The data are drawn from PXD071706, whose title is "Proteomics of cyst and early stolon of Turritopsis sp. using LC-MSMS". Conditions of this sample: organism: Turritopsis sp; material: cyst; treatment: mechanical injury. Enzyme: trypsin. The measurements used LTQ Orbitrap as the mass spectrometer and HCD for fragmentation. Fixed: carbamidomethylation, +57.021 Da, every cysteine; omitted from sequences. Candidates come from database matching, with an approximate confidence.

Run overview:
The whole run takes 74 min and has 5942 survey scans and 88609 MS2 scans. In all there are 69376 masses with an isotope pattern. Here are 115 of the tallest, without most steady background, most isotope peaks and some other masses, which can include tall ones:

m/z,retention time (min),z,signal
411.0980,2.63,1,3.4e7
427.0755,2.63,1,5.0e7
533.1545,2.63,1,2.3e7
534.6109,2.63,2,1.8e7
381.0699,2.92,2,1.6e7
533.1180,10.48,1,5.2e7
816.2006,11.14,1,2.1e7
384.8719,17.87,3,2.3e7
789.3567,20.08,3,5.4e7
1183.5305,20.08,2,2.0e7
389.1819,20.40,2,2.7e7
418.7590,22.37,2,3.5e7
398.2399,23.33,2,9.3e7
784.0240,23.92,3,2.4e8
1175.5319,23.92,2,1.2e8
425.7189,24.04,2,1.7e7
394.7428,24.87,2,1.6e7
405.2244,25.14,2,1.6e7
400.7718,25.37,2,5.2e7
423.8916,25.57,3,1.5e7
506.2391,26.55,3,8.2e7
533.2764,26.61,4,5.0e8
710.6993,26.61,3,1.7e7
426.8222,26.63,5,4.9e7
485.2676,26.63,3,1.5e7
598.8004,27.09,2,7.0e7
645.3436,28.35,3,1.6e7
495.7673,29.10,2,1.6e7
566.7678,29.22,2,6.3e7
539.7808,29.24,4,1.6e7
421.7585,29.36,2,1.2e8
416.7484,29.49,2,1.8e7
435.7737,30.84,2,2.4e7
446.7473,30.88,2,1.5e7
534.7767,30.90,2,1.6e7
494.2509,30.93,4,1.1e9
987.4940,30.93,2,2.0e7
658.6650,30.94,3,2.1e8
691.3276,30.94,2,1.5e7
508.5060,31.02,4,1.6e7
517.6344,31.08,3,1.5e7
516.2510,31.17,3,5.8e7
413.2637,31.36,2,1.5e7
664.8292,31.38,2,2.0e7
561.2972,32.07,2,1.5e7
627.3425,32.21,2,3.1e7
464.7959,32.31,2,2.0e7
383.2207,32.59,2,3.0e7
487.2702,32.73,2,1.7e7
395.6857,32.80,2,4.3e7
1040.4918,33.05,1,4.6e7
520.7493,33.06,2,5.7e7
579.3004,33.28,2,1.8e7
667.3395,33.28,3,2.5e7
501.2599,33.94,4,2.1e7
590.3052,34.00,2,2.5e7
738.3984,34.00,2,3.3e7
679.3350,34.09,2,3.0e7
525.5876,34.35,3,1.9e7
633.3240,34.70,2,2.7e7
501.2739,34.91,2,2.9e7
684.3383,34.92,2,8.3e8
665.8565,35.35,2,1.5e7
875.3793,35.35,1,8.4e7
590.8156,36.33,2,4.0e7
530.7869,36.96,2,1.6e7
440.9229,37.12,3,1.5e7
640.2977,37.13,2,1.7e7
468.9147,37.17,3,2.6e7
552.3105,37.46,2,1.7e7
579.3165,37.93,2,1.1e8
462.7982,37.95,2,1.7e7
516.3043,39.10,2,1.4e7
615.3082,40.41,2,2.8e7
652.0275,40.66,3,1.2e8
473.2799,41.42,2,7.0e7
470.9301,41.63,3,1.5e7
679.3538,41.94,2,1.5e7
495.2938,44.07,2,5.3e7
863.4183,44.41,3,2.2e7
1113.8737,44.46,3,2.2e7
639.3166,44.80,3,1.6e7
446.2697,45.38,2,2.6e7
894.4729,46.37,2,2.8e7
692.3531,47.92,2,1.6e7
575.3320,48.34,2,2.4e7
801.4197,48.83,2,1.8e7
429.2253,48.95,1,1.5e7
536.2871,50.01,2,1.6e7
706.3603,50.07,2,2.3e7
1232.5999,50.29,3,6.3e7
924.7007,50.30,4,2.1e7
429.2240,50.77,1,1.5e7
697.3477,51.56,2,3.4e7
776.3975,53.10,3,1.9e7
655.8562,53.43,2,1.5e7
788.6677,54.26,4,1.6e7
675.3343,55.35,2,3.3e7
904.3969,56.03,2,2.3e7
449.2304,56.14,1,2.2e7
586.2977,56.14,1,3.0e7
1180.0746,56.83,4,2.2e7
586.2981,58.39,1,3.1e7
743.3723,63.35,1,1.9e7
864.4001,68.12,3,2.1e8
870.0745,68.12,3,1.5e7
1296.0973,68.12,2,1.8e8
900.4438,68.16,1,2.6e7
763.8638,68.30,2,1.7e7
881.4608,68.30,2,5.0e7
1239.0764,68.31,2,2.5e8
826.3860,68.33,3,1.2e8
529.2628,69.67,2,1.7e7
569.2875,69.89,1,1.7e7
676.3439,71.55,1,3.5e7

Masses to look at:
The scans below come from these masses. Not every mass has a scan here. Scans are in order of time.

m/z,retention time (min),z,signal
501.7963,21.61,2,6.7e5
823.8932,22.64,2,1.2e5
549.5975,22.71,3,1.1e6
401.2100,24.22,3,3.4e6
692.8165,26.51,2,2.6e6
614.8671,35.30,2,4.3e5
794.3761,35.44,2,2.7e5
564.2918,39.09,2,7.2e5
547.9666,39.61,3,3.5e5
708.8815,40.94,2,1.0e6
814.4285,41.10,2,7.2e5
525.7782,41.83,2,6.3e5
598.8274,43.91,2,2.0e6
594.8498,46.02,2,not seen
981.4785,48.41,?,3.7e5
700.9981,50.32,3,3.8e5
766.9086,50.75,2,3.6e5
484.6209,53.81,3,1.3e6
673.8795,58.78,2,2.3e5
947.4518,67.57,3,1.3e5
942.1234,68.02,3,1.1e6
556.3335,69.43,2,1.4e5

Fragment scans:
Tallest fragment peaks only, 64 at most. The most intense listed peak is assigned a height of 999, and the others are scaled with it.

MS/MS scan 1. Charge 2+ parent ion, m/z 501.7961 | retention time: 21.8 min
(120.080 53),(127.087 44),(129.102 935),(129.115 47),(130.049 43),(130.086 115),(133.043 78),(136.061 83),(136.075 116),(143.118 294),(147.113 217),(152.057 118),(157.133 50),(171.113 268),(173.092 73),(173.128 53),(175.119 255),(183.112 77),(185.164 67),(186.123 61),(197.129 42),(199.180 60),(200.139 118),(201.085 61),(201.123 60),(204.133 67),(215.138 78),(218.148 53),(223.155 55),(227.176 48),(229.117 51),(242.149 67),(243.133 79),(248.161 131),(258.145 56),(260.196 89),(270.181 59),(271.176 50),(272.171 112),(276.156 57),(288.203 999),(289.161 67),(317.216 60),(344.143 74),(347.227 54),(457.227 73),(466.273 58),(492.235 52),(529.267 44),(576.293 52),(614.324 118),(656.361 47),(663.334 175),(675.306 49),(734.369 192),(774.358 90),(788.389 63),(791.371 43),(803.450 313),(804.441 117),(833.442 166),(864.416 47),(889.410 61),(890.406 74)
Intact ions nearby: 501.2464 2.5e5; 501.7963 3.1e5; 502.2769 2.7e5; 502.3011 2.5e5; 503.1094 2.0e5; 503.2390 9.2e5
Sequence: GKEDLLVTK (tentative); alternatively TAALETVVAK (doubtful)
The evidence is split between these peptides.
Peak annotations for the first candidate:
(120.080 53) none,(127.087 44) none,(129.102 935) y1-H2O,(129.115 47) none,(130.049 43) none,(130.086 115) y1-NH3,(133.043 78) none,(136.061 83) none,(136.075 116) none,(143.118 294) none,(147.113 217) y1,(152.057 118) none,(157.133 50) none,(171.113 268) none,(173.092 73) none,(173.128 53) none,(175.119 255) none,(183.112 77) none,(185.164 67) none,(186.123 61) b2,(197.129 42) none,(199.180 60) none,(200.139 118) none,(201.085 61) none,(201.123 60) none,(204.133 67) none,(215.138 78) none,(218.148 53) none,(223.155 55) none,(227.176 48) none,(229.117 51) none,(242.149 67) none,(243.133 79) none,(248.161 131) y2,(258.145 56) none,(260.196 89) none,(270.181 59) none,(271.176 50) none,(272.171 112) none,(276.156 57) none,(288.203 999) none,(289.161 67) none,(317.216 60) none,(344.143 74) none,(347.227 54) y3,(457.227 73) none,(466.273 58) none,(492.235 52) none,(529.267 44) none,(576.293 52) none,(614.324 118) none,(656.361 47) b6,(663.334 175) none,(675.306 49) none,(734.369 192) none,(774.358 90) none,(788.389 63) none,(791.371 43) none,(803.450 313) none,(804.441 117) none,(833.442 166) none,(864.416 47) none,(889.410 61) none,(890.406 74) none

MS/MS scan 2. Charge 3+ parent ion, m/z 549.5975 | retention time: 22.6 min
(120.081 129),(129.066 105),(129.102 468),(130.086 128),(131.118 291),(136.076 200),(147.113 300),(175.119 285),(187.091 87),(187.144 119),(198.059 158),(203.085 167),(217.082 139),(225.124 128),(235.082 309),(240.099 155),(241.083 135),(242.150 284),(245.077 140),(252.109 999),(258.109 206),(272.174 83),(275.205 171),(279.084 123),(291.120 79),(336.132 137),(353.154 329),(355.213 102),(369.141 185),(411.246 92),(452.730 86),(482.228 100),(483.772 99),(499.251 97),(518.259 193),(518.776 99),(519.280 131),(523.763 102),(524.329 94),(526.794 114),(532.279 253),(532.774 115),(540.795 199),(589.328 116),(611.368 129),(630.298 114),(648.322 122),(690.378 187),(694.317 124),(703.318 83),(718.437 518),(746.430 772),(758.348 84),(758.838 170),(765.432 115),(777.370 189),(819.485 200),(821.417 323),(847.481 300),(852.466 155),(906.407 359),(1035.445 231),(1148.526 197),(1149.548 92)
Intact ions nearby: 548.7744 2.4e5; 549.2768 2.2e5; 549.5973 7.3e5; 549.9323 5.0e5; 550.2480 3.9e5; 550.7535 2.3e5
Sequence: LQEQLEEEEDEKK (confident)
Peak annotations:
(120.081 129) none,(129.066 105) none,(129.102 468) y1-H2O,(130.086 128) y1-NH3,(131.118 291) none,(136.076 200) none,(147.113 300) y1,(175.119 285) none,(187.091 87) none,(187.144 119) none,(198.059 158) none,(203.085 167) none,(217.082 139) none,(225.124 128) b2-NH3,(235.082 309) none,(240.099 155) none,(241.083 135) none,(242.150 284) b2,(245.077 140) none,(252.109 999) none,(258.109 206) none,(272.174 83) none,(275.205 171) y2,(279.084 123) none,(291.120 79) none,(336.132 137) none,(353.154 329) none,(355.213 102) none,(369.141 185) none,(411.246 92) none,(452.730 86) none,(482.228 100) b4-NH3,(483.772 99) none,(499.251 97) b4,(518.259 193) none,(518.776 99) none,(519.280 131) y4,(523.763 102) none,(524.329 94) none,(526.794 114) none,(532.279 253) none,(532.774 115) none,(540.795 199) none,(589.328 116) none,(611.368 129) none,(630.298 114) y5-H2O,(648.322 122) y5,(690.378 187) none,(694.317 124) y11-H2O++,(703.318 83) y11++,(718.437 518) none,(746.430 772) none,(758.348 84) y12-H2O++,(758.838 170) y12-NH3++,(765.432 115) none,(777.370 189) y6,(819.485 200) none,(821.417 323) none,(847.481 300) none,(852.466 155) none,(906.407 359) y7,(1035.445 231) y8,(1148.526 197) y9,(1149.548 92) none

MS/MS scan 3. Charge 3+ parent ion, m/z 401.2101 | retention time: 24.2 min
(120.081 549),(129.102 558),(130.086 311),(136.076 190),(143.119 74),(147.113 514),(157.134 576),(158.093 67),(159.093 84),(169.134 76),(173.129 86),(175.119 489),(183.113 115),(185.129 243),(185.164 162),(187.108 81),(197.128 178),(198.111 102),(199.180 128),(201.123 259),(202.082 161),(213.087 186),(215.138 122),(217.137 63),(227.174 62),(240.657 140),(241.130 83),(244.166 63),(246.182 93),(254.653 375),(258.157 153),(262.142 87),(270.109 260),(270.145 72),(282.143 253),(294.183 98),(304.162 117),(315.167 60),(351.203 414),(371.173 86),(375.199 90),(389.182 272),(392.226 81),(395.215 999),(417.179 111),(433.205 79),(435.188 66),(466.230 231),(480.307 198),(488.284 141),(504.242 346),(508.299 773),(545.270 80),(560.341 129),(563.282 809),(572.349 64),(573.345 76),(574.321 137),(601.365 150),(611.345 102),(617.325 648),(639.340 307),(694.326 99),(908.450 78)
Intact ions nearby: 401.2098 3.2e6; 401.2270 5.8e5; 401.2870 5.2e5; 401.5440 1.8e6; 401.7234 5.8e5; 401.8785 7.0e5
Sequence: TRHLMPDGFK (confident)
Peak annotations:
(120.081 549) Imm-F,(129.102 558) y1-H2O,(130.086 311) y1-NH3,(136.076 190) none,(143.119 74) none,(147.113 514) y1,(157.134 576) none,(158.093 67) none,(159.093 84) none,(169.134 76) none,(173.129 86) none,(175.119 489) none,(183.113 115) none,(185.129 243) none,(185.164 162) none,(187.108 81) none,(197.128 178) none,(198.111 102) b3++,(199.180 128) none,(201.123 259) none,(202.082 161) none,(213.087 186) internal PD,(215.138 122) none,(217.137 63) none,(227.174 62) none,(240.657 140) none,(241.130 83) b2-NH3,(244.166 63) none,(246.182 93) none,(254.653 375) b4++,(258.157 153) b2,(262.142 87) none,(270.109 260) internal PDG,(270.145 72) none,(282.143 253) y5++,(294.183 98) y2,(304.162 117) none,(315.167 60) none,(351.203 414) y3,(371.173 86) none,(375.199 90) none,(389.182 272) none,(392.226 81) none,(395.215 999) b3,(417.179 111) internal PDGF,(433.205 79) none,(435.188 66) none,(466.230 231) y4,(480.307 198) a4,(488.284 141) none,(504.242 346) none,(508.299 773) b4,(545.270 80) y5-H2O,(560.341 129) none,(563.282 809) y5,(572.349 64) none,(573.345 76) none,(574.321 137) none,(601.365 150) none,(611.345 102) a5,(617.325 648) none,(639.340 307) b5,(694.326 99) y6,(908.450 78) none

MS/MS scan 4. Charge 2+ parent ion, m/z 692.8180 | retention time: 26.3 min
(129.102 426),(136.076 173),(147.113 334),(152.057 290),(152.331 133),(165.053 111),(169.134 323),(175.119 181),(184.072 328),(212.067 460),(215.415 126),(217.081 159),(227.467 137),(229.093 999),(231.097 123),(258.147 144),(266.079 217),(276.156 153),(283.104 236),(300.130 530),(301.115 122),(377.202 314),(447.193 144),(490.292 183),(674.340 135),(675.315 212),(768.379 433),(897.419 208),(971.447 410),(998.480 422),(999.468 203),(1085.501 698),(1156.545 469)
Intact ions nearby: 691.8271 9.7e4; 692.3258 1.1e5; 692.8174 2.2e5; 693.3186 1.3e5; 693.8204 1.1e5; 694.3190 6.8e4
Sequence: unidentified

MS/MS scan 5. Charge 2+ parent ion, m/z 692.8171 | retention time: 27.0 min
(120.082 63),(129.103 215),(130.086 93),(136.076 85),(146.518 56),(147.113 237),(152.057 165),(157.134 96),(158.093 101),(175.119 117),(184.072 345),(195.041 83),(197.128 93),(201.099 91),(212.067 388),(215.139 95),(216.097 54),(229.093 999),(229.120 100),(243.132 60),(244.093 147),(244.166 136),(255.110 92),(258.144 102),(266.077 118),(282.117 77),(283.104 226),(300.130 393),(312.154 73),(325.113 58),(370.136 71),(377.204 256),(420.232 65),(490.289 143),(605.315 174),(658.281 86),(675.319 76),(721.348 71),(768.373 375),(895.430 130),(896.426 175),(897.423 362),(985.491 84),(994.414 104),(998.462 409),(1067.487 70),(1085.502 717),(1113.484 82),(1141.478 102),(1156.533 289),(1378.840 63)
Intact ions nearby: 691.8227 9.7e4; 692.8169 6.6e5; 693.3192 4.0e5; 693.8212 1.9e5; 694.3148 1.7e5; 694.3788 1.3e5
Sequence: not identified

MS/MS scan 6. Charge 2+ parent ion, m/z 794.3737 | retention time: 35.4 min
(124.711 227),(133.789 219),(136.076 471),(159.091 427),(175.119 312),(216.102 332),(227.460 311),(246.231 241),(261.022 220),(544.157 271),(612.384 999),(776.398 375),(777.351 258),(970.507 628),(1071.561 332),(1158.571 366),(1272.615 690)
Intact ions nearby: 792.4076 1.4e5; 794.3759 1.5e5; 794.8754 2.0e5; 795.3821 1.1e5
Sequence: WENSTGGEDPVQIR (fairly confident)
Peak annotations:
(124.711 227) none,(133.789 219) none,(136.076 471) none,(159.091 427) Imm-W,(175.119 312) y1,(216.102 332) none,(227.460 311) none,(246.231 241) none,(261.022 220) none,(544.157 271) none,(612.384 999) y5,(776.398 375) none,(777.351 258) none,(970.507 628) y9,(1071.561 332) y10,(1158.571 366) y11,(1272.615 690) y12

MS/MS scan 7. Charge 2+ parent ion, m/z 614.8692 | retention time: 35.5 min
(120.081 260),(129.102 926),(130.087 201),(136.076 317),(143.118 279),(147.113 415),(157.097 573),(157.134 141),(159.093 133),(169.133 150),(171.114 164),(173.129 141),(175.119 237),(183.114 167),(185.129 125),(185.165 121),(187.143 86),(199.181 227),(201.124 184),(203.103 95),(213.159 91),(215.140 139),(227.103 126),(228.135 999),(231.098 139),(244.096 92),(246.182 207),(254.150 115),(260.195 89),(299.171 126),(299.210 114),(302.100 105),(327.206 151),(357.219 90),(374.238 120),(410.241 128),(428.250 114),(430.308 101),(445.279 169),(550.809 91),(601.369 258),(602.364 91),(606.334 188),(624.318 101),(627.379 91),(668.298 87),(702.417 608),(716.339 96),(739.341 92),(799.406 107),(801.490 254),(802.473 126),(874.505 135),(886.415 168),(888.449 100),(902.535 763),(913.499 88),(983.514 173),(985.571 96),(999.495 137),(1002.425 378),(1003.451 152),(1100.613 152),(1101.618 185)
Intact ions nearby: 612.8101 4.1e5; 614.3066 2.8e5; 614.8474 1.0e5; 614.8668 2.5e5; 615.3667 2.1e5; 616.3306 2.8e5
Sequence: GVAVTVTGVAQVK (confident)
Peak annotations:
(120.081 260) none,(129.102 926) a2,(130.087 201) y1-NH3,(136.076 317) none,(143.118 279) internal VA-CO,(147.113 415) y1,(157.097 573) b2,(157.134 141) none,(159.093 133) none,(169.133 150) none,(171.114 164) internal VA,(173.129 141) internal VT-CO,(175.119 237) none,(183.114 167) internal VT-H2O,(185.129 125) none,(185.165 121) none,(187.143 86) none,(199.181 227) none,(201.124 184) internal VT,(203.103 95) none,(213.159 91) none,(215.140 139) none,(227.103 126) none,(228.135 999) b3,(231.098 139) none,(244.096 92) none,(246.182 207) y2,(254.150 115) none,(260.195 89) none,(299.171 126) internal VAQ,(299.210 114) a4,(302.100 105) none,(327.206 151) b4,(357.219 90) y3-NH3,(374.238 120) y3,(410.241 128) b5-H2O,(428.250 114) b5,(430.308 101) none,(445.279 169) y4,(550.809 91) none,(601.369 258) y6,(602.364 91) none,(606.334 188) none,(624.318 101) none,(627.379 91) none,(668.298 87) none,(702.417 608) y7,(716.339 96) none,(739.341 92) none,(799.406 107) none,(801.490 254) y8,(802.473 126) none,(874.505 135) none,(886.415 168) none,(888.449 100) none,(902.535 763) y9,(913.499 88) none,(983.514 173) none,(985.571 96) none,(999.495 137) none,(1002.425 378) none,(1003.451 152) none,(1100.613 152) none,(1101.618 185) none

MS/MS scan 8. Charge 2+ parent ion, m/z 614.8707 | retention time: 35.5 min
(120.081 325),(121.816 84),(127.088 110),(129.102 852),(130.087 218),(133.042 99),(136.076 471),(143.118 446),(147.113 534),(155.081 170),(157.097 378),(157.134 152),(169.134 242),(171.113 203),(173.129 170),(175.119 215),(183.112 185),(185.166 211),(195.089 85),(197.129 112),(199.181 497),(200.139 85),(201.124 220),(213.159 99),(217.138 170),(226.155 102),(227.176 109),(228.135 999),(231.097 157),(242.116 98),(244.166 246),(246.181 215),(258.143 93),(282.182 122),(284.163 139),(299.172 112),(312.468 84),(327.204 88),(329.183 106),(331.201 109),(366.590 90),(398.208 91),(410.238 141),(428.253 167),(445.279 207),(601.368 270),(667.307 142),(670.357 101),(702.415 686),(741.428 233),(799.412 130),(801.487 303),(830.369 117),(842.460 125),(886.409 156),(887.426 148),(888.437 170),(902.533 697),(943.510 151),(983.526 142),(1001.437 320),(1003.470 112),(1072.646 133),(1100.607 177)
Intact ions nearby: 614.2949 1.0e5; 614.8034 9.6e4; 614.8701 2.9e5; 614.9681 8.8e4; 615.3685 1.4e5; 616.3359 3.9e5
Same precursor as scan 7 and at about the same time. Shared peaks include that scan's b5, y1, y2, y4, y6, y7, y8 and y9.
Sequence: GVAVTVTGVAQVK (confident)
Peak annotations:
(120.081 325) none,(121.816 84) none,(127.088 110) none,(129.102 852) a2,(130.087 218) y1-NH3,(133.042 99) none,(136.076 471) none,(143.118 446) internal VA-CO,(147.113 534) y1,(155.081 170) none,(157.097 378) b2,(157.134 152) none,(169.134 242) none,(171.113 203) internal VA,(173.129 170) internal VT-CO,(175.119 215) none,(183.112 185) internal VT-H2O,(185.166 211) none,(195.089 85) none,(197.129 112) none,(199.181 497) none,(200.139 85) a3,(201.124 220) internal VT,(213.159 99) none,(217.138 170) none,(226.155 102) none,(227.176 109) none,(228.135 999) b3,(231.097 157) none,(242.116 98) none,(244.166 246) none,(246.181 215) y2,(258.143 93) none,(282.182 122) none,(284.163 139) none,(299.172 112) internal VAQ,(312.468 84) none,(327.204 88) b4,(329.183 106) internal TGVA,(331.201 109) none,(366.590 90) none,(398.208 91) none,(410.238 141) b5-H2O,(428.253 167) b5,(445.279 207) y4,(601.368 270) y6,(667.307 142) none,(670.357 101) none,(702.415 686) y7,(741.428 233) none,(799.412 130) none,(801.487 303) y8,(830.369 117) none,(842.460 125) none,(886.409 156) none,(887.426 148) none,(888.437 170) none,(902.533 697) y9,(943.510 151) none,(983.526 142) none,(1001.437 320) none,(1003.470 112) none,(1072.646 133) y11,(1100.607 177) none

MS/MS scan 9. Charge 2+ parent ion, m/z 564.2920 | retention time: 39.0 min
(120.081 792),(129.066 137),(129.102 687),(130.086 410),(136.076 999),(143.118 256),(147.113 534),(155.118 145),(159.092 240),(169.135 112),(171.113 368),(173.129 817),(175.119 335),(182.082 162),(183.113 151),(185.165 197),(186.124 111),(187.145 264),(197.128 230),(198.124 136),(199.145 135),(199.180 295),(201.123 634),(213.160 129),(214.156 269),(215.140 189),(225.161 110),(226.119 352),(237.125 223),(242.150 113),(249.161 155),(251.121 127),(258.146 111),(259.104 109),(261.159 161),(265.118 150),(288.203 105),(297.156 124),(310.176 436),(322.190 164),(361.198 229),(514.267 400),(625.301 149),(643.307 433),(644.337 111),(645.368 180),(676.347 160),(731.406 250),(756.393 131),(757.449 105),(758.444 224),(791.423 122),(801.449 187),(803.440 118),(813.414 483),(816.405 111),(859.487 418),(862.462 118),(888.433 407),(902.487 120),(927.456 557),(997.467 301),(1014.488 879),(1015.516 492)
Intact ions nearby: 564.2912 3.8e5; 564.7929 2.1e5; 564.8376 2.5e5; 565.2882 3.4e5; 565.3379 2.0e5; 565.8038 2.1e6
Sequence: LSNGLEGFYK (confident)
Peak annotations:
(120.081 792) Imm-F,(129.066 137) none,(129.102 687) y1-H2O,(130.086 410) y1-NH3,(136.076 999) Imm-Y,(143.118 256) internal GL-CO,(147.113 534) y1,(155.118 145) none,(159.092 240) none,(169.135 112) none,(171.113 368) internal GL,(173.129 817) a2,(175.119 335) none,(182.082 162) none,(183.113 151) b2-H2O,(185.165 197) none,(186.124 111) none,(187.145 264) none,(197.128 230) none,(198.124 136) none,(199.145 135) none,(199.180 295) none,(201.123 634) b2,(213.160 129) none,(214.156 269) none,(215.140 189) none,(225.161 110) none,(226.119 352) none,(237.125 223) none,(242.150 113) none,(249.161 155) none,(251.121 127) none,(258.146 111) none,(259.104 109) internal SNG,(261.159 161) none,(265.118 150) none,(288.203 105) none,(297.156 124) b3-H2O,(310.176 436) y2,(322.190 164) none,(361.198 229) none,(514.267 400) y4,(625.301 149) y5-H2O,(643.307 433) y5,(644.337 111) none,(645.368 180) none,(676.347 160) none,(731.406 250) none,(756.393 131) y6,(757.449 105) none,(758.444 224) none,(791.423 122) none,(801.449 187) none,(803.440 118) none,(813.414 483) y7,(816.405 111) none,(859.487 418) none,(862.462 118) none,(888.433 407) none,(902.487 120) none,(927.456 557) y8,(997.467 301) y9-NH3,(1014.488 879) y9,(1015.516 492) none

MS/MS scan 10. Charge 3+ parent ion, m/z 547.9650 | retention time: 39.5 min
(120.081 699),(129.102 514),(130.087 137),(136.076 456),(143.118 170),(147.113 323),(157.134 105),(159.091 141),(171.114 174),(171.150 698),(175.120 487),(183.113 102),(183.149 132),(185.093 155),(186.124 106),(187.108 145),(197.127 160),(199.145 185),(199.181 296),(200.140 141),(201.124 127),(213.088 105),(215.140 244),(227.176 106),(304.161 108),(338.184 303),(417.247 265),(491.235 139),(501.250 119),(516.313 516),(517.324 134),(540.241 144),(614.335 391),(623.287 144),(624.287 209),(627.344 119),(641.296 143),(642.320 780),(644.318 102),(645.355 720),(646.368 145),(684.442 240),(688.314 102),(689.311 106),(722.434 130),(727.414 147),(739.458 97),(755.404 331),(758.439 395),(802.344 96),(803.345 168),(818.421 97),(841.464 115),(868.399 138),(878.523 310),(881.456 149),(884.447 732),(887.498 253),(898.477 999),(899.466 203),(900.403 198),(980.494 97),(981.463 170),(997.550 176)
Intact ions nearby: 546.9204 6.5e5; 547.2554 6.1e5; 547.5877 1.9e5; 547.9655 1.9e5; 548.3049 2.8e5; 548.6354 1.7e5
Sequence: IRNEEIQ[Deamidated]IEVIER (confident)
Peak annotations:
(120.081 699) none,(129.102 514) none,(130.087 137) none,(136.076 456) none,(143.118 170) none,(147.113 323) none,(157.134 105) none,(159.091 141) none,(171.114 174) none,(171.150 698) none,(175.120 487) y1,(183.113 102) none,(183.149 132) none,(185.093 155) none,(186.124 106) none,(187.108 145) none,(197.127 160) none,(199.145 185) none,(199.181 296) none,(200.140 141) none,(201.124 127) none,(213.088 105) none,(215.140 244) none,(227.176 106) none,(304.161 108) y2,(338.184 303) none,(417.247 265) y3,(491.235 139) none,(501.250 119) none,(516.313 516) y4,(517.324 134) none,(540.241 144) none,(614.335 391) none,(623.287 144) none,(624.287 209) none,(627.344 119) y5-H2O,(641.296 143) none,(642.320 780) b5,(644.318 102) none,(645.355 720) y5,(646.368 145) none,(684.442 240) none,(688.314 102) none,(689.311 106) none,(722.434 130) none,(727.414 147) a6,(739.458 97) none,(755.404 331) b6,(758.439 395) y6,(802.344 96) none,(803.345 168) none,(818.421 97) none,(841.464 115) none,(868.399 138) none,(878.523 310) none,(881.456 149) none,(884.447 732) b7,(887.498 253) none,(898.477 999) none,(899.466 203) none,(900.403 198) none,(980.494 97) b8-NH3,(981.463 170) none,(997.550 176) none

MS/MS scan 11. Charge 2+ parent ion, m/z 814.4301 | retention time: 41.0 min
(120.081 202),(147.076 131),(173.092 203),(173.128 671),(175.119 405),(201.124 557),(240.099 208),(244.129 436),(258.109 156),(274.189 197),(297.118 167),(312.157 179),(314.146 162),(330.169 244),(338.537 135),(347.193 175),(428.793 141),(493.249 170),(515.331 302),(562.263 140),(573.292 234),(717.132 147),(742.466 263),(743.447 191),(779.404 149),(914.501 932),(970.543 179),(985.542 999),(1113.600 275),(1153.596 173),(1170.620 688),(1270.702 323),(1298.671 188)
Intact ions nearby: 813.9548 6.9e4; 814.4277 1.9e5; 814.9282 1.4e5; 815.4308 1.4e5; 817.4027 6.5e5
Sequence: SLEQGQAGDNLGALVR (confident)
Peak annotations:
(120.081 202) none,(147.076 131) none,(173.092 203) none,(173.128 671) a2,(175.119 405) y1,(201.124 557) b2,(240.099 208) internal EQ-H2O,(244.129 436) none,(258.109 156) internal EQ,(274.189 197) y2,(297.118 167) none,(312.157 179) b3-H2O,(314.146 162) internal QGQ,(330.169 244) b3,(338.537 135) none,(347.193 175) none,(428.793 141) none,(493.249 170) none,(515.331 302) y5,(562.263 140) none,(573.292 234) none,(717.132 147) none,(742.466 263) y7,(743.447 191) none,(779.404 149) none,(914.501 932) y9,(970.543 179) none,(985.542 999) y10,(1113.600 275) y11,(1153.596 173) y12-NH3,(1170.620 688) y12,(1270.702 323) none,(1298.671 188) y13

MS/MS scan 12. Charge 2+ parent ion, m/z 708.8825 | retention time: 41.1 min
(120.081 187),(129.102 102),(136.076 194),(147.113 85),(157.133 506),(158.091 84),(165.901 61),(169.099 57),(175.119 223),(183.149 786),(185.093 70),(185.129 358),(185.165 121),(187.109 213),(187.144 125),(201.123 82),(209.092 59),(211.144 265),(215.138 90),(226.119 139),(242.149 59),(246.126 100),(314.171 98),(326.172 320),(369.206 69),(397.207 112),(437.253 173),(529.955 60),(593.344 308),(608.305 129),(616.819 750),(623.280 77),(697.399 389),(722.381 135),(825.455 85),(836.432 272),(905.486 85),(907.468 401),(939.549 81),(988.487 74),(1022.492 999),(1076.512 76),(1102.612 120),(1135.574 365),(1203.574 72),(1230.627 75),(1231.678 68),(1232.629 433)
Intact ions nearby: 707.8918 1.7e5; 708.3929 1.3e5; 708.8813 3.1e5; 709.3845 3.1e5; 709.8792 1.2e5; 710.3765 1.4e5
Sequence: AIPLDANEGVYVR (confident)
Peak annotations:
(120.081 187) none,(129.102 102) none,(136.076 194) Imm-Y,(147.113 85) none,(157.133 506) a2,(158.091 84) y1-NH3,(165.901 61) none,(169.099 57) none,(175.119 223) y1,(183.149 786) internal IP-CO,(185.093 70) none,(185.129 358) b2,(185.165 121) none,(187.109 213) none,(187.144 125) none,(201.123 82) none,(209.092 59) none,(211.144 265) internal IP,(215.138 90) none,(226.119 139) none,(242.149 59) none,(246.126 100) none,(314.171 98) none,(326.172 320) internal PLD,(369.206 69) none,(397.207 112) internal PLDA,(437.253 173) y3,(529.955 60) none,(593.344 308) y5,(608.305 129) y11-NH3++,(616.819 750) y11++,(623.280 77) none,(697.399 389) none,(722.381 135) y6,(825.455 85) none,(836.432 272) y7,(905.486 85) none,(907.468 401) y8,(939.549 81) none,(988.487 74) none,(1022.492 999) y9,(1076.512 76) none,(1102.612 120) none,(1135.574 365) y10,(1203.574 72) none,(1230.627 75) none,(1231.678 68) none,(1232.629 433) y11

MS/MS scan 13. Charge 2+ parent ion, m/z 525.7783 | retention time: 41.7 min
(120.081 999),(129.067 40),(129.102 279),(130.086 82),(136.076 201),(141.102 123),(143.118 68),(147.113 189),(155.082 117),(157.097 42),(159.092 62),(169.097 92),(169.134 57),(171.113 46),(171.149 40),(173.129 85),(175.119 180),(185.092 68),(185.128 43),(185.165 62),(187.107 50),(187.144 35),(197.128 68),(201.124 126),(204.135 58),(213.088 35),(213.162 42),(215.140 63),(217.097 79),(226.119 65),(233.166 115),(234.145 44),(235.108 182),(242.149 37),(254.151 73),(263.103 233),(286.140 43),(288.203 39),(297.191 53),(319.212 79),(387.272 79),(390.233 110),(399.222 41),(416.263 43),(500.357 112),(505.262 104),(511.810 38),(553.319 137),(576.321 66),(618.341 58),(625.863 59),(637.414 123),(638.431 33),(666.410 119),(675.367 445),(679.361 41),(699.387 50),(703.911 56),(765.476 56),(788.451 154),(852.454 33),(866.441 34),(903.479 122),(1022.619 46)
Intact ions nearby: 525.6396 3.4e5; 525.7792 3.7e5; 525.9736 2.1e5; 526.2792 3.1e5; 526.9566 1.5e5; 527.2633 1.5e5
Sequence: no reliable match

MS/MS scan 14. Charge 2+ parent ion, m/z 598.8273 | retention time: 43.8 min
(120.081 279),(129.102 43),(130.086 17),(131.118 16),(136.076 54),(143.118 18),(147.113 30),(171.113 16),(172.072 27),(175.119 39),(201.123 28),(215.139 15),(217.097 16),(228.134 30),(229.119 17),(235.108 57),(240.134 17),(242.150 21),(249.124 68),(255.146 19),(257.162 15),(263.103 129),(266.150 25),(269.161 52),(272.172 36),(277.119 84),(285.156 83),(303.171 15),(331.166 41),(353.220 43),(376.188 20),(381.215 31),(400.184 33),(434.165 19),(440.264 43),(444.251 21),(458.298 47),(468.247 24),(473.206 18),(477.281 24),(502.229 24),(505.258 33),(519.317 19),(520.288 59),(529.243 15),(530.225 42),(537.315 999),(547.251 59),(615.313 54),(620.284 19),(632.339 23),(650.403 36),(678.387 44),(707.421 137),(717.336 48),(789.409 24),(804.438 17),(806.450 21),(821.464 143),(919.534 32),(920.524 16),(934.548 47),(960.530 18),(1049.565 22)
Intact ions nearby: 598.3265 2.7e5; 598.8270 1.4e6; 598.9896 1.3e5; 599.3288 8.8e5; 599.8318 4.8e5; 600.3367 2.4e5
Sequence: FDLNGIPPAPR (confident)
Peak annotations:
(120.081 279) Imm-F,(129.102 43) none,(130.086 17) none,(131.118 16) none,(136.076 54) none,(143.118 18) internal GI-CO,(147.113 30) none,(171.113 16) internal GI,(172.072 27) internal NG,(175.119 39) y1,(201.123 28) internal DL-CO,(215.139 15) none,(217.097 16) none,(228.134 30) internal LN,(229.119 17) internal DL,(235.108 57) a2,(240.134 17) none,(242.150 21) none,(249.124 68) none,(255.146 19) y2-NH3,(257.162 15) none,(263.103 129) b2,(266.150 25) internal PPA,(269.161 52) y5++,(272.172 36) y2,(277.119 84) none,(285.156 83) internal LNG,(303.171 15) none,(331.166 41) none,(353.220 43) none,(376.188 20) b3,(381.215 31) none,(400.184 33) internal DLNG,(434.165 19) none,(440.264 43) y4,(444.251 21) none,(458.298 47) none,(468.247 24) none,(473.206 18) b4-NH3,(477.281 24) none,(502.229 24) none,(505.258 33) none,(519.317 19) none,(520.288 59) y5-NH3,(529.243 15) b5-H2O,(530.225 42) b5-NH3,(537.315 999) y5,(547.251 59) b5,(615.313 54) none,(620.284 19) none,(632.339 23) none,(650.403 36) y6,(678.387 44) none,(707.421 137) y7,(717.336 48) none,(789.409 24) none,(804.438 17) y8-NH3,(806.450 21) none,(821.464 143) y8,(919.534 32) none,(920.524 16) none,(934.548 47) y9,(960.530 18) none,(1049.565 22) y10

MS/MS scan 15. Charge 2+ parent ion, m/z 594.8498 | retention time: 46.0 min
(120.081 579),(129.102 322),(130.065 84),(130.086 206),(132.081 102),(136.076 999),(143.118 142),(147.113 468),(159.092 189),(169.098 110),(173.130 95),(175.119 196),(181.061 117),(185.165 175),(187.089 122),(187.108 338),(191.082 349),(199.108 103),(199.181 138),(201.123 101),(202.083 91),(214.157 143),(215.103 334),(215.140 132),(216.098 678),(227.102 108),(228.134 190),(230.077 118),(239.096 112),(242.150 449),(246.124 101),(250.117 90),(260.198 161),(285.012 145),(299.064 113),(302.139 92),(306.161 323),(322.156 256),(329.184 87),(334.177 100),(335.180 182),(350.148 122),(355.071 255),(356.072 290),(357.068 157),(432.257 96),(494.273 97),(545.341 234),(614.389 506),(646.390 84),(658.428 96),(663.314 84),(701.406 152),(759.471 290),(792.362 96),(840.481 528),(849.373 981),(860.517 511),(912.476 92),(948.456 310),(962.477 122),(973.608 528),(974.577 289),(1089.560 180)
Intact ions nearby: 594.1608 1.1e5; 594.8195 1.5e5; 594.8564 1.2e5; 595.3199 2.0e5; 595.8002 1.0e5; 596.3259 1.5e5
Sequence: SQLTTIILGSR (confident)
Peak annotations:
(120.081 579) none,(129.102 322) none,(130.065 84) none,(130.086 206) none,(132.081 102) none,(136.076 999) none,(143.118 142) none,(147.113 468) none,(159.092 189) none,(169.098 110) none,(173.130 95) none,(175.119 196) y1,(181.061 117) none,(185.165 175) none,(187.089 122) none,(187.108 338) none,(191.082 349) none,(199.108 103) none,(199.181 138) none,(201.123 101) none,(202.083 91) none,(214.157 143) none,(215.103 334) none,(215.140 132) none,(216.098 678) b2,(227.102 108) none,(228.134 190) none,(230.077 118) none,(239.096 112) none,(242.150 449) none,(246.124 101) none,(250.117 90) none,(260.198 161) none,(285.012 145) none,(299.064 113) none,(302.139 92) none,(306.161 323) none,(322.156 256) none,(329.184 87) b3,(334.177 100) none,(335.180 182) none,(350.148 122) none,(355.071 255) none,(356.072 290) none,(357.068 157) none,(432.257 96) y4,(494.273 97) none,(545.341 234) y5,(614.389 506) none,(646.390 84) none,(658.428 96) y6,(663.314 84) none,(701.406 152) none,(759.471 290) y7,(792.362 96) none,(840.481 528) none,(849.373 981) none,(860.517 511) y8,(912.476 92) none,(948.456 310) none,(962.477 122) none,(973.608 528) y9,(974.577 289) none,(1089.560 180) none

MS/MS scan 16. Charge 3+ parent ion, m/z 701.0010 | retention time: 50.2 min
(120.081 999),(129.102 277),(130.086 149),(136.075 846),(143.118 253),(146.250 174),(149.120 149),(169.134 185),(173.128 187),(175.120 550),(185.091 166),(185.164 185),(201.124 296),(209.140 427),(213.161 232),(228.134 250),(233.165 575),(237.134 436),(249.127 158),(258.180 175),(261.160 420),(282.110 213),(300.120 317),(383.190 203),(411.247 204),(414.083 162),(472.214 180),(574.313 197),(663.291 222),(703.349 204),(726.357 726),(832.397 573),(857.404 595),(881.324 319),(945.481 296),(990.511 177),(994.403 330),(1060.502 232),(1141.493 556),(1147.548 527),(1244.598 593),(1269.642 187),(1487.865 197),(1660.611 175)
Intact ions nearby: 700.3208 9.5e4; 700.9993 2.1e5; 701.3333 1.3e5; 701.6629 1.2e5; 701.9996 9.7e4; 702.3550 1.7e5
Sequence: HVINFDMPSDIEEYVHR (confident)
Peak annotations:
(120.081 999) Imm-F,(129.102 277) none,(130.086 149) none,(136.075 846) Imm-Y,(143.118 253) none,(146.250 174) none,(149.120 149) none,(169.134 185) none,(173.128 187) none,(175.120 550) y1,(185.091 166) internal PS,(185.164 185) internal VI-CO,(201.124 296) none,(209.140 427) a2,(213.161 232) internal VI,(228.134 250) internal IN,(233.165 575) none,(237.134 436) b2,(249.127 158) none,(258.180 175) none,(261.160 420) none,(282.110 213) internal PSD-H2O,(300.120 317) internal PSD,(383.190 203) none,(411.247 204) y3,(414.083 162) none,(472.214 180) none,(574.313 197) y4,(663.291 222) none,(703.349 204) y5,(726.357 726) b6,(832.397 573) y6,(857.404 595) b7,(881.324 319) none,(945.481 296) y7,(990.511 177) none,(994.403 330) none,(1060.502 232) y8,(1141.493 556) none,(1147.548 527) y9,(1244.598 593) y10,(1269.642 187) none,(1487.865 197) none,(1660.611 175) none

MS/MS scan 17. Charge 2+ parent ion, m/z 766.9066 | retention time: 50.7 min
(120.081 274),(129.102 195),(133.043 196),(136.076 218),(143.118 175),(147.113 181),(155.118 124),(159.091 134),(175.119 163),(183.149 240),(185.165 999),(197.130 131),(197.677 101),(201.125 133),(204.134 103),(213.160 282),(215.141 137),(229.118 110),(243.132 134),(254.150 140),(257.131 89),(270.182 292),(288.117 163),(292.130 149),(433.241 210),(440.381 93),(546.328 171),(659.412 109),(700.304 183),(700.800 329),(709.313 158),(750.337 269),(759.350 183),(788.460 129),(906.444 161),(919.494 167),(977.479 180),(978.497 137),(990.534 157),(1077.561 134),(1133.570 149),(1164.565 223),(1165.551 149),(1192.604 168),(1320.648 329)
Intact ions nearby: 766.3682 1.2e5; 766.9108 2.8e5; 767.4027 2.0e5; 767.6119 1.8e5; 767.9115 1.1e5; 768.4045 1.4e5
Sequence: VIGADSAME[Methyl]VITQGK (tentative)
Peak annotations:
(120.081 274) none,(129.102 195) y1-H2O,(133.043 196) none,(136.076 218) none,(143.118 175) none,(147.113 181) y1,(155.118 124) none,(159.091 134) none,(175.119 163) none,(183.149 240) none,(185.165 999) a2,(197.130 131) none,(197.677 101) none,(201.125 133) none,(204.134 103) y2,(213.160 282) b2,(215.141 137) none,(229.118 110) none,(243.132 134) none,(254.150 140) none,(257.131 89) none,(270.182 292) b3,(288.117 163) none,(292.130 149) none,(433.241 210) y4,(440.381 93) none,(546.328 171) y5,(659.412 109) none,(700.304 183) none,(700.800 329) none,(709.313 158) none,(750.337 269) none,(759.350 183) none,(788.460 129) y7,(906.444 161) none,(919.494 167) y8,(977.479 180) none,(978.497 137) none,(990.534 157) y9,(1077.561 134) y10,(1133.570 149) none,(1164.565 223) none,(1165.551 149) none,(1192.604 168) y11,(1320.648 329) y13

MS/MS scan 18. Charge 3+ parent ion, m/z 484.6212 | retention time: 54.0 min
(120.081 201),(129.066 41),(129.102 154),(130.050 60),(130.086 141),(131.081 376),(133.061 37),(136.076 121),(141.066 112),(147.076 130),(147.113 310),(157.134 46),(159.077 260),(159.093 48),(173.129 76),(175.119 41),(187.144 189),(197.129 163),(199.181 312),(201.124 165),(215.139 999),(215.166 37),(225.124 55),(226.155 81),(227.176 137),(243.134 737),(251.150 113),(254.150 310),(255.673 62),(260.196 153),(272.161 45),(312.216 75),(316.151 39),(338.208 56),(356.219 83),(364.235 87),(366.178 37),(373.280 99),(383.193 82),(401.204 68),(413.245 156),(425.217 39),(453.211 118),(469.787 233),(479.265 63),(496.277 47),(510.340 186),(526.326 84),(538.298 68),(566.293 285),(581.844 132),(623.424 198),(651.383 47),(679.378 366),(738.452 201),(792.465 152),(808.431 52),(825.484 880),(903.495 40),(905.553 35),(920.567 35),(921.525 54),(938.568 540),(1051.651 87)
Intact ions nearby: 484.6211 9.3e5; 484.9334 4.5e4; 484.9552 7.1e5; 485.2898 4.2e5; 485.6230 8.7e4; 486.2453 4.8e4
Sequence: GTIEILSDIHLIK (confident)
Peak annotations:
(120.081 201) none,(129.066 41) none,(129.102 154) y1-H2O,(130.050 60) none,(130.086 141) y1-NH3,(131.081 376) a2,(133.061 37) none,(136.076 121) none,(141.066 112) b2-H2O,(147.076 130) none,(147.113 310) y1,(157.134 46) none,(159.077 260) b2,(159.093 48) none,(173.129 76) internal LS-CO,(175.119 41) none,(187.144 189) y3++,(197.129 163) internal TI-H2O,(199.181 312) internal IL-CO,(201.124 165) internal LS,(215.139 999) internal TI,(215.166 37) none,(225.124 55) internal IE-H2O,(226.155 81) none,(227.176 137) internal IL,(243.134 737) internal IE,(251.150 113) internal IH,(254.150 310) b3-H2O,(255.673 62) y4++,(260.196 153) y2,(272.161 45) b3,(312.216 75) y5++,(316.151 39) internal LSD,(338.208 56) internal IEI-H2O,(356.219 83) internal IEI,(364.235 87) internal IHL,(366.178 37) internal DIH,(373.280 99) y3,(383.193 82) b4-H2O,(401.204 68) b4,(413.245 156) y7++,(425.217 39) none,(453.211 118) internal SDIH,(469.787 233) y8++,(479.265 63) none,(496.277 47) b5-H2O,(510.340 186) y4,(526.326 84) y9++,(538.298 68) none,(566.293 285) none,(581.844 132) y10-H2O++,(623.424 198) y5,(651.383 47) none,(679.378 366) none,(738.452 201) y6,(792.465 152) none,(808.431 52) none,(825.484 880) y7,(903.495 40) none,(905.553 35) none,(920.567 35) none,(921.525 54) none,(938.568 540) y8,(1051.651 87) y9

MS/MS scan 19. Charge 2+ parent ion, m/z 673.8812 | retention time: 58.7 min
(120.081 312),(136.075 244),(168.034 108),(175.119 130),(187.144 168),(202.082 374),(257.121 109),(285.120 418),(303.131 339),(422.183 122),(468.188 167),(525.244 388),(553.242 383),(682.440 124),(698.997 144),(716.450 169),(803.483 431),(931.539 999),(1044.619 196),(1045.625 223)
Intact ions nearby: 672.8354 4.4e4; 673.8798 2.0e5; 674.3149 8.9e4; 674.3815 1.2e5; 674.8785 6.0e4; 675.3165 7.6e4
Sequence: SNTIQSMLAIIR (confident)
Peak annotations:
(120.081 312) none,(136.075 244) none,(168.034 108) none,(175.119 130) y1,(187.144 168) none,(202.082 374) b2,(257.121 109) none,(285.120 418) b3-H2O,(303.131 339) b3,(422.183 122) none,(468.188 167) none,(525.244 388) none,(553.242 383) none,(682.440 124) none,(698.997 144) none,(716.450 169) y6,(803.483 431) y7,(931.539 999) y8,(1044.619 196) y9,(1045.625 223) y9 isotope

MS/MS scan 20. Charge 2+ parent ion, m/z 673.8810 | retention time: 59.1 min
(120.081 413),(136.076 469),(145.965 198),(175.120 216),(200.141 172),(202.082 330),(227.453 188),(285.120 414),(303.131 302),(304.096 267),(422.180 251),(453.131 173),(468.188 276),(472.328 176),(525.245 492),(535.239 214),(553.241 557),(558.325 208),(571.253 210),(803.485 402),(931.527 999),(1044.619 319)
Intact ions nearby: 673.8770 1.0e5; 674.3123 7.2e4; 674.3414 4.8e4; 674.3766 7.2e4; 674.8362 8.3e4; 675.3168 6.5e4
Same precursor as scan 19 and at about the same time. Recurring here: scan 19's b2, b3, y1, y7, y8 and y9.
Sequence: SNTIQSMLAIIR (confident)
Peak annotations:
(120.081 413) none,(136.076 469) none,(145.965 198) none,(175.120 216) y1,(200.141 172) none,(202.082 330) b2,(227.453 188) none,(285.120 414) b3-H2O,(303.131 302) b3,(304.096 267) none,(422.180 251) none,(453.131 173) none,(468.188 276) none,(472.328 176) y4,(525.245 492) none,(535.239 214) none,(553.241 557) none,(558.325 208) none,(571.253 210) none,(803.485 402) y7,(931.527 999) y8,(1044.619 319) y9

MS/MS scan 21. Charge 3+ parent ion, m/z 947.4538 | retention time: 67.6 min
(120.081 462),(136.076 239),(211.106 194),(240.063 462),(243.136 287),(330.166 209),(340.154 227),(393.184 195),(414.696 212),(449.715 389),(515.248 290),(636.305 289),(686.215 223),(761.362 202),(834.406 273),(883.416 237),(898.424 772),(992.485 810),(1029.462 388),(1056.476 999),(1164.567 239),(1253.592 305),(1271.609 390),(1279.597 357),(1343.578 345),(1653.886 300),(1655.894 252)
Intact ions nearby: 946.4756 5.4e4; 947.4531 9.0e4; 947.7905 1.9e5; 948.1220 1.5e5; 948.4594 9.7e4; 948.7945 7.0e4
Sequence: QVEVDGAQAMLEILDTAGTEQFTAM[Oxidation]R (fairly confident)
Peak annotations:
(120.081 462) Imm-F,(136.076 239) none,(211.106 194) b2-NH3,(240.063 462) none,(243.136 287) none,(330.166 209) internal LDT,(340.154 227) b3-NH3,(393.184 195) y3,(414.696 212) none,(449.715 389) y7++,(515.248 290) none,(636.305 289) none,(686.215 223) none,(761.362 202) none,(834.406 273) y7-CH4SO,(883.416 237) none,(898.424 772) b9,(992.485 810) none,(1029.462 388) b10,(1056.476 999) y9,(1164.567 239) y11-CH4SO,(1253.592 305) b12-H2O,(1271.609 390) b12,(1279.597 357) none,(1343.578 345) y12,(1653.886 300) none,(1655.894 252) none

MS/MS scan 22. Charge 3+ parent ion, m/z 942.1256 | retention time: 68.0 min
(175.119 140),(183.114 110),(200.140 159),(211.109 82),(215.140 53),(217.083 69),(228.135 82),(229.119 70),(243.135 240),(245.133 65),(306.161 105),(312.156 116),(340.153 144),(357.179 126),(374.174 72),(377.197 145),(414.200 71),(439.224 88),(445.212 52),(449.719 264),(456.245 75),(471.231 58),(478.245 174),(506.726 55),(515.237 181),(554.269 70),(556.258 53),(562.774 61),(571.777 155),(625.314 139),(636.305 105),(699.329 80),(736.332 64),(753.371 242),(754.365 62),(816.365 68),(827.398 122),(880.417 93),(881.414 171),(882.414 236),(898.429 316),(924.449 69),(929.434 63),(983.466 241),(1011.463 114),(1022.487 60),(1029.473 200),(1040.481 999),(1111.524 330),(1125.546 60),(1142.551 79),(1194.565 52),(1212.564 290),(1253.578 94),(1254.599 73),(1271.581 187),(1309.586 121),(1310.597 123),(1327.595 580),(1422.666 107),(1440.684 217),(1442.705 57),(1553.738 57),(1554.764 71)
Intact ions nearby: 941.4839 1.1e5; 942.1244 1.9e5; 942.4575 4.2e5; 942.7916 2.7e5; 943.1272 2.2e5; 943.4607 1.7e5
Against scan 21, this peptide measures about 15.98 Da lighter. Recurring here: that scan's b9, b10 and b12. Shifted by that mass: scan 21's y3 to 377.197, y9 to 1040.481, y12 to 1327.595.
Sequence: QVEVDGAQAMLEILDTAGTEQFTAMR (confident)
Peak annotations:
(175.119 140) y1,(183.114 110) none,(200.140 159) a2,(211.109 82) b2-NH3,(215.140 53) internal LE-CO,(217.083 69) internal DT,(228.135 82) b2,(229.119 70) internal VE,(243.135 240) internal LE,(245.133 65) internal ML,(306.161 105) y2,(312.156 116) none,(340.153 144) b3-NH3,(357.179 126) b3,(374.174 72) internal MLE,(377.197 145) y3,(414.200 71) none,(439.224 88) b4-NH3,(445.212 52) internal AMLE,(449.719 264) none,(456.245 75) b4,(471.231 58) none,(478.245 174) y4,(506.726 55) none,(515.237 181) none,(554.269 70) none,(556.258 53) y10++,(562.774 61) none,(571.777 155) none,(625.314 139) y5,(636.305 105) none,(699.329 80) b7,(736.332 64) none,(753.371 242) y6,(754.365 62) none,(816.365 68) none,(827.398 122) b8,(880.417 93) b9-H2O,(881.414 171) b9-NH3,(882.414 236) y7,(898.429 316) b9,(924.449 69) none,(929.434 63) none,(983.466 241) y8,(1011.463 114) b10-H2O,(1022.487 60) y9-H2O,(1029.473 200) b10,(1040.481 999) y9,(1111.524 330) y10,(1125.546 60) none,(1142.551 79) b11,(1194.565 52) y11-H2O,(1212.564 290) y11,(1253.578 94) b12-H2O,(1254.599 73) none,(1271.581 187) b12,(1309.586 121) y12-H2O,(1310.597 123) y12-H2O isotope,(1327.595 580) y12,(1422.666 107) y13-H2O,(1440.684 217) y13,(1442.705 57) none,(1553.738 57) none,(1554.764 71) none

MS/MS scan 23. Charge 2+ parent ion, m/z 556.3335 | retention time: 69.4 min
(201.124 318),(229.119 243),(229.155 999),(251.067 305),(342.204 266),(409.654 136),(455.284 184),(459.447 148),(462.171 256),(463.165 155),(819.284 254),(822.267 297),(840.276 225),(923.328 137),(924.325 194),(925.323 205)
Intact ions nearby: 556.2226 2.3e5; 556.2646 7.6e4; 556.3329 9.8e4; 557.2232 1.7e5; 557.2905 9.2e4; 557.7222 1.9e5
Sequence: DILLLDVTPL (tentative); alternatively DLLLLDVTPL (doubtful)
The sequence fits with Ile and with Leu.
Peak annotations for the first candidate:
(201.124 318) a2,(229.119 243) b2,(229.155 999) y2,(251.067 305) none,(342.204 266) b3,(409.654 136) none,(455.284 184) b4,(459.447 148) none,(462.171 256) none,(463.165 155) none,(819.284 254) none,(822.267 297) none,(840.276 225) none,(923.328 137) none,(924.325 194) none,(925.323 205) none

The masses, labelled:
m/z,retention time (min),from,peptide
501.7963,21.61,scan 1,GKEDLLVTK (uncertain)
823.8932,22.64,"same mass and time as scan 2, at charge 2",LQEQLEEEEDEKK
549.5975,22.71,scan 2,LQEQLEEEEDEKK
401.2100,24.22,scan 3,TRHLMPDGFK
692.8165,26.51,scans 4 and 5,unlabelled
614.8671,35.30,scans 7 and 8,GVAVTVTGVAQVK
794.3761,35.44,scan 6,WENSTGGEDPVQIR
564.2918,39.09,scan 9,LSNGLEGFYK
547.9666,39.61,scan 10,IRNEEIQ[Deamidated]IEVIER
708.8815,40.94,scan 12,AIPLDANEGVYVR
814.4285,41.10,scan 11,SLEQGQAGDNLGALVR
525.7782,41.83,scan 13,unlabelled
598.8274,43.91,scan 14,FDLNGIPPAPR
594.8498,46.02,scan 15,SQLTTIILGSR
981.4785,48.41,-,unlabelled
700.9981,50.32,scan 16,HVINFDMPSDIEEYVHR
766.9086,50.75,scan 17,VIGADSAME[Methyl]VITQGK (only a guess)
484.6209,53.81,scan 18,GTIEILSDIHLIK
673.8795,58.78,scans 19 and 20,SNTIQSMLAIIR
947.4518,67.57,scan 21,QVEVDGAQAMLEILDTAGTEQFTAM[Oxidation]R
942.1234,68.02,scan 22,QVEVDGAQAMLEILDTAGTEQFTAMR
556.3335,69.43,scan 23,DILLLDVTPL (I or L uncertain)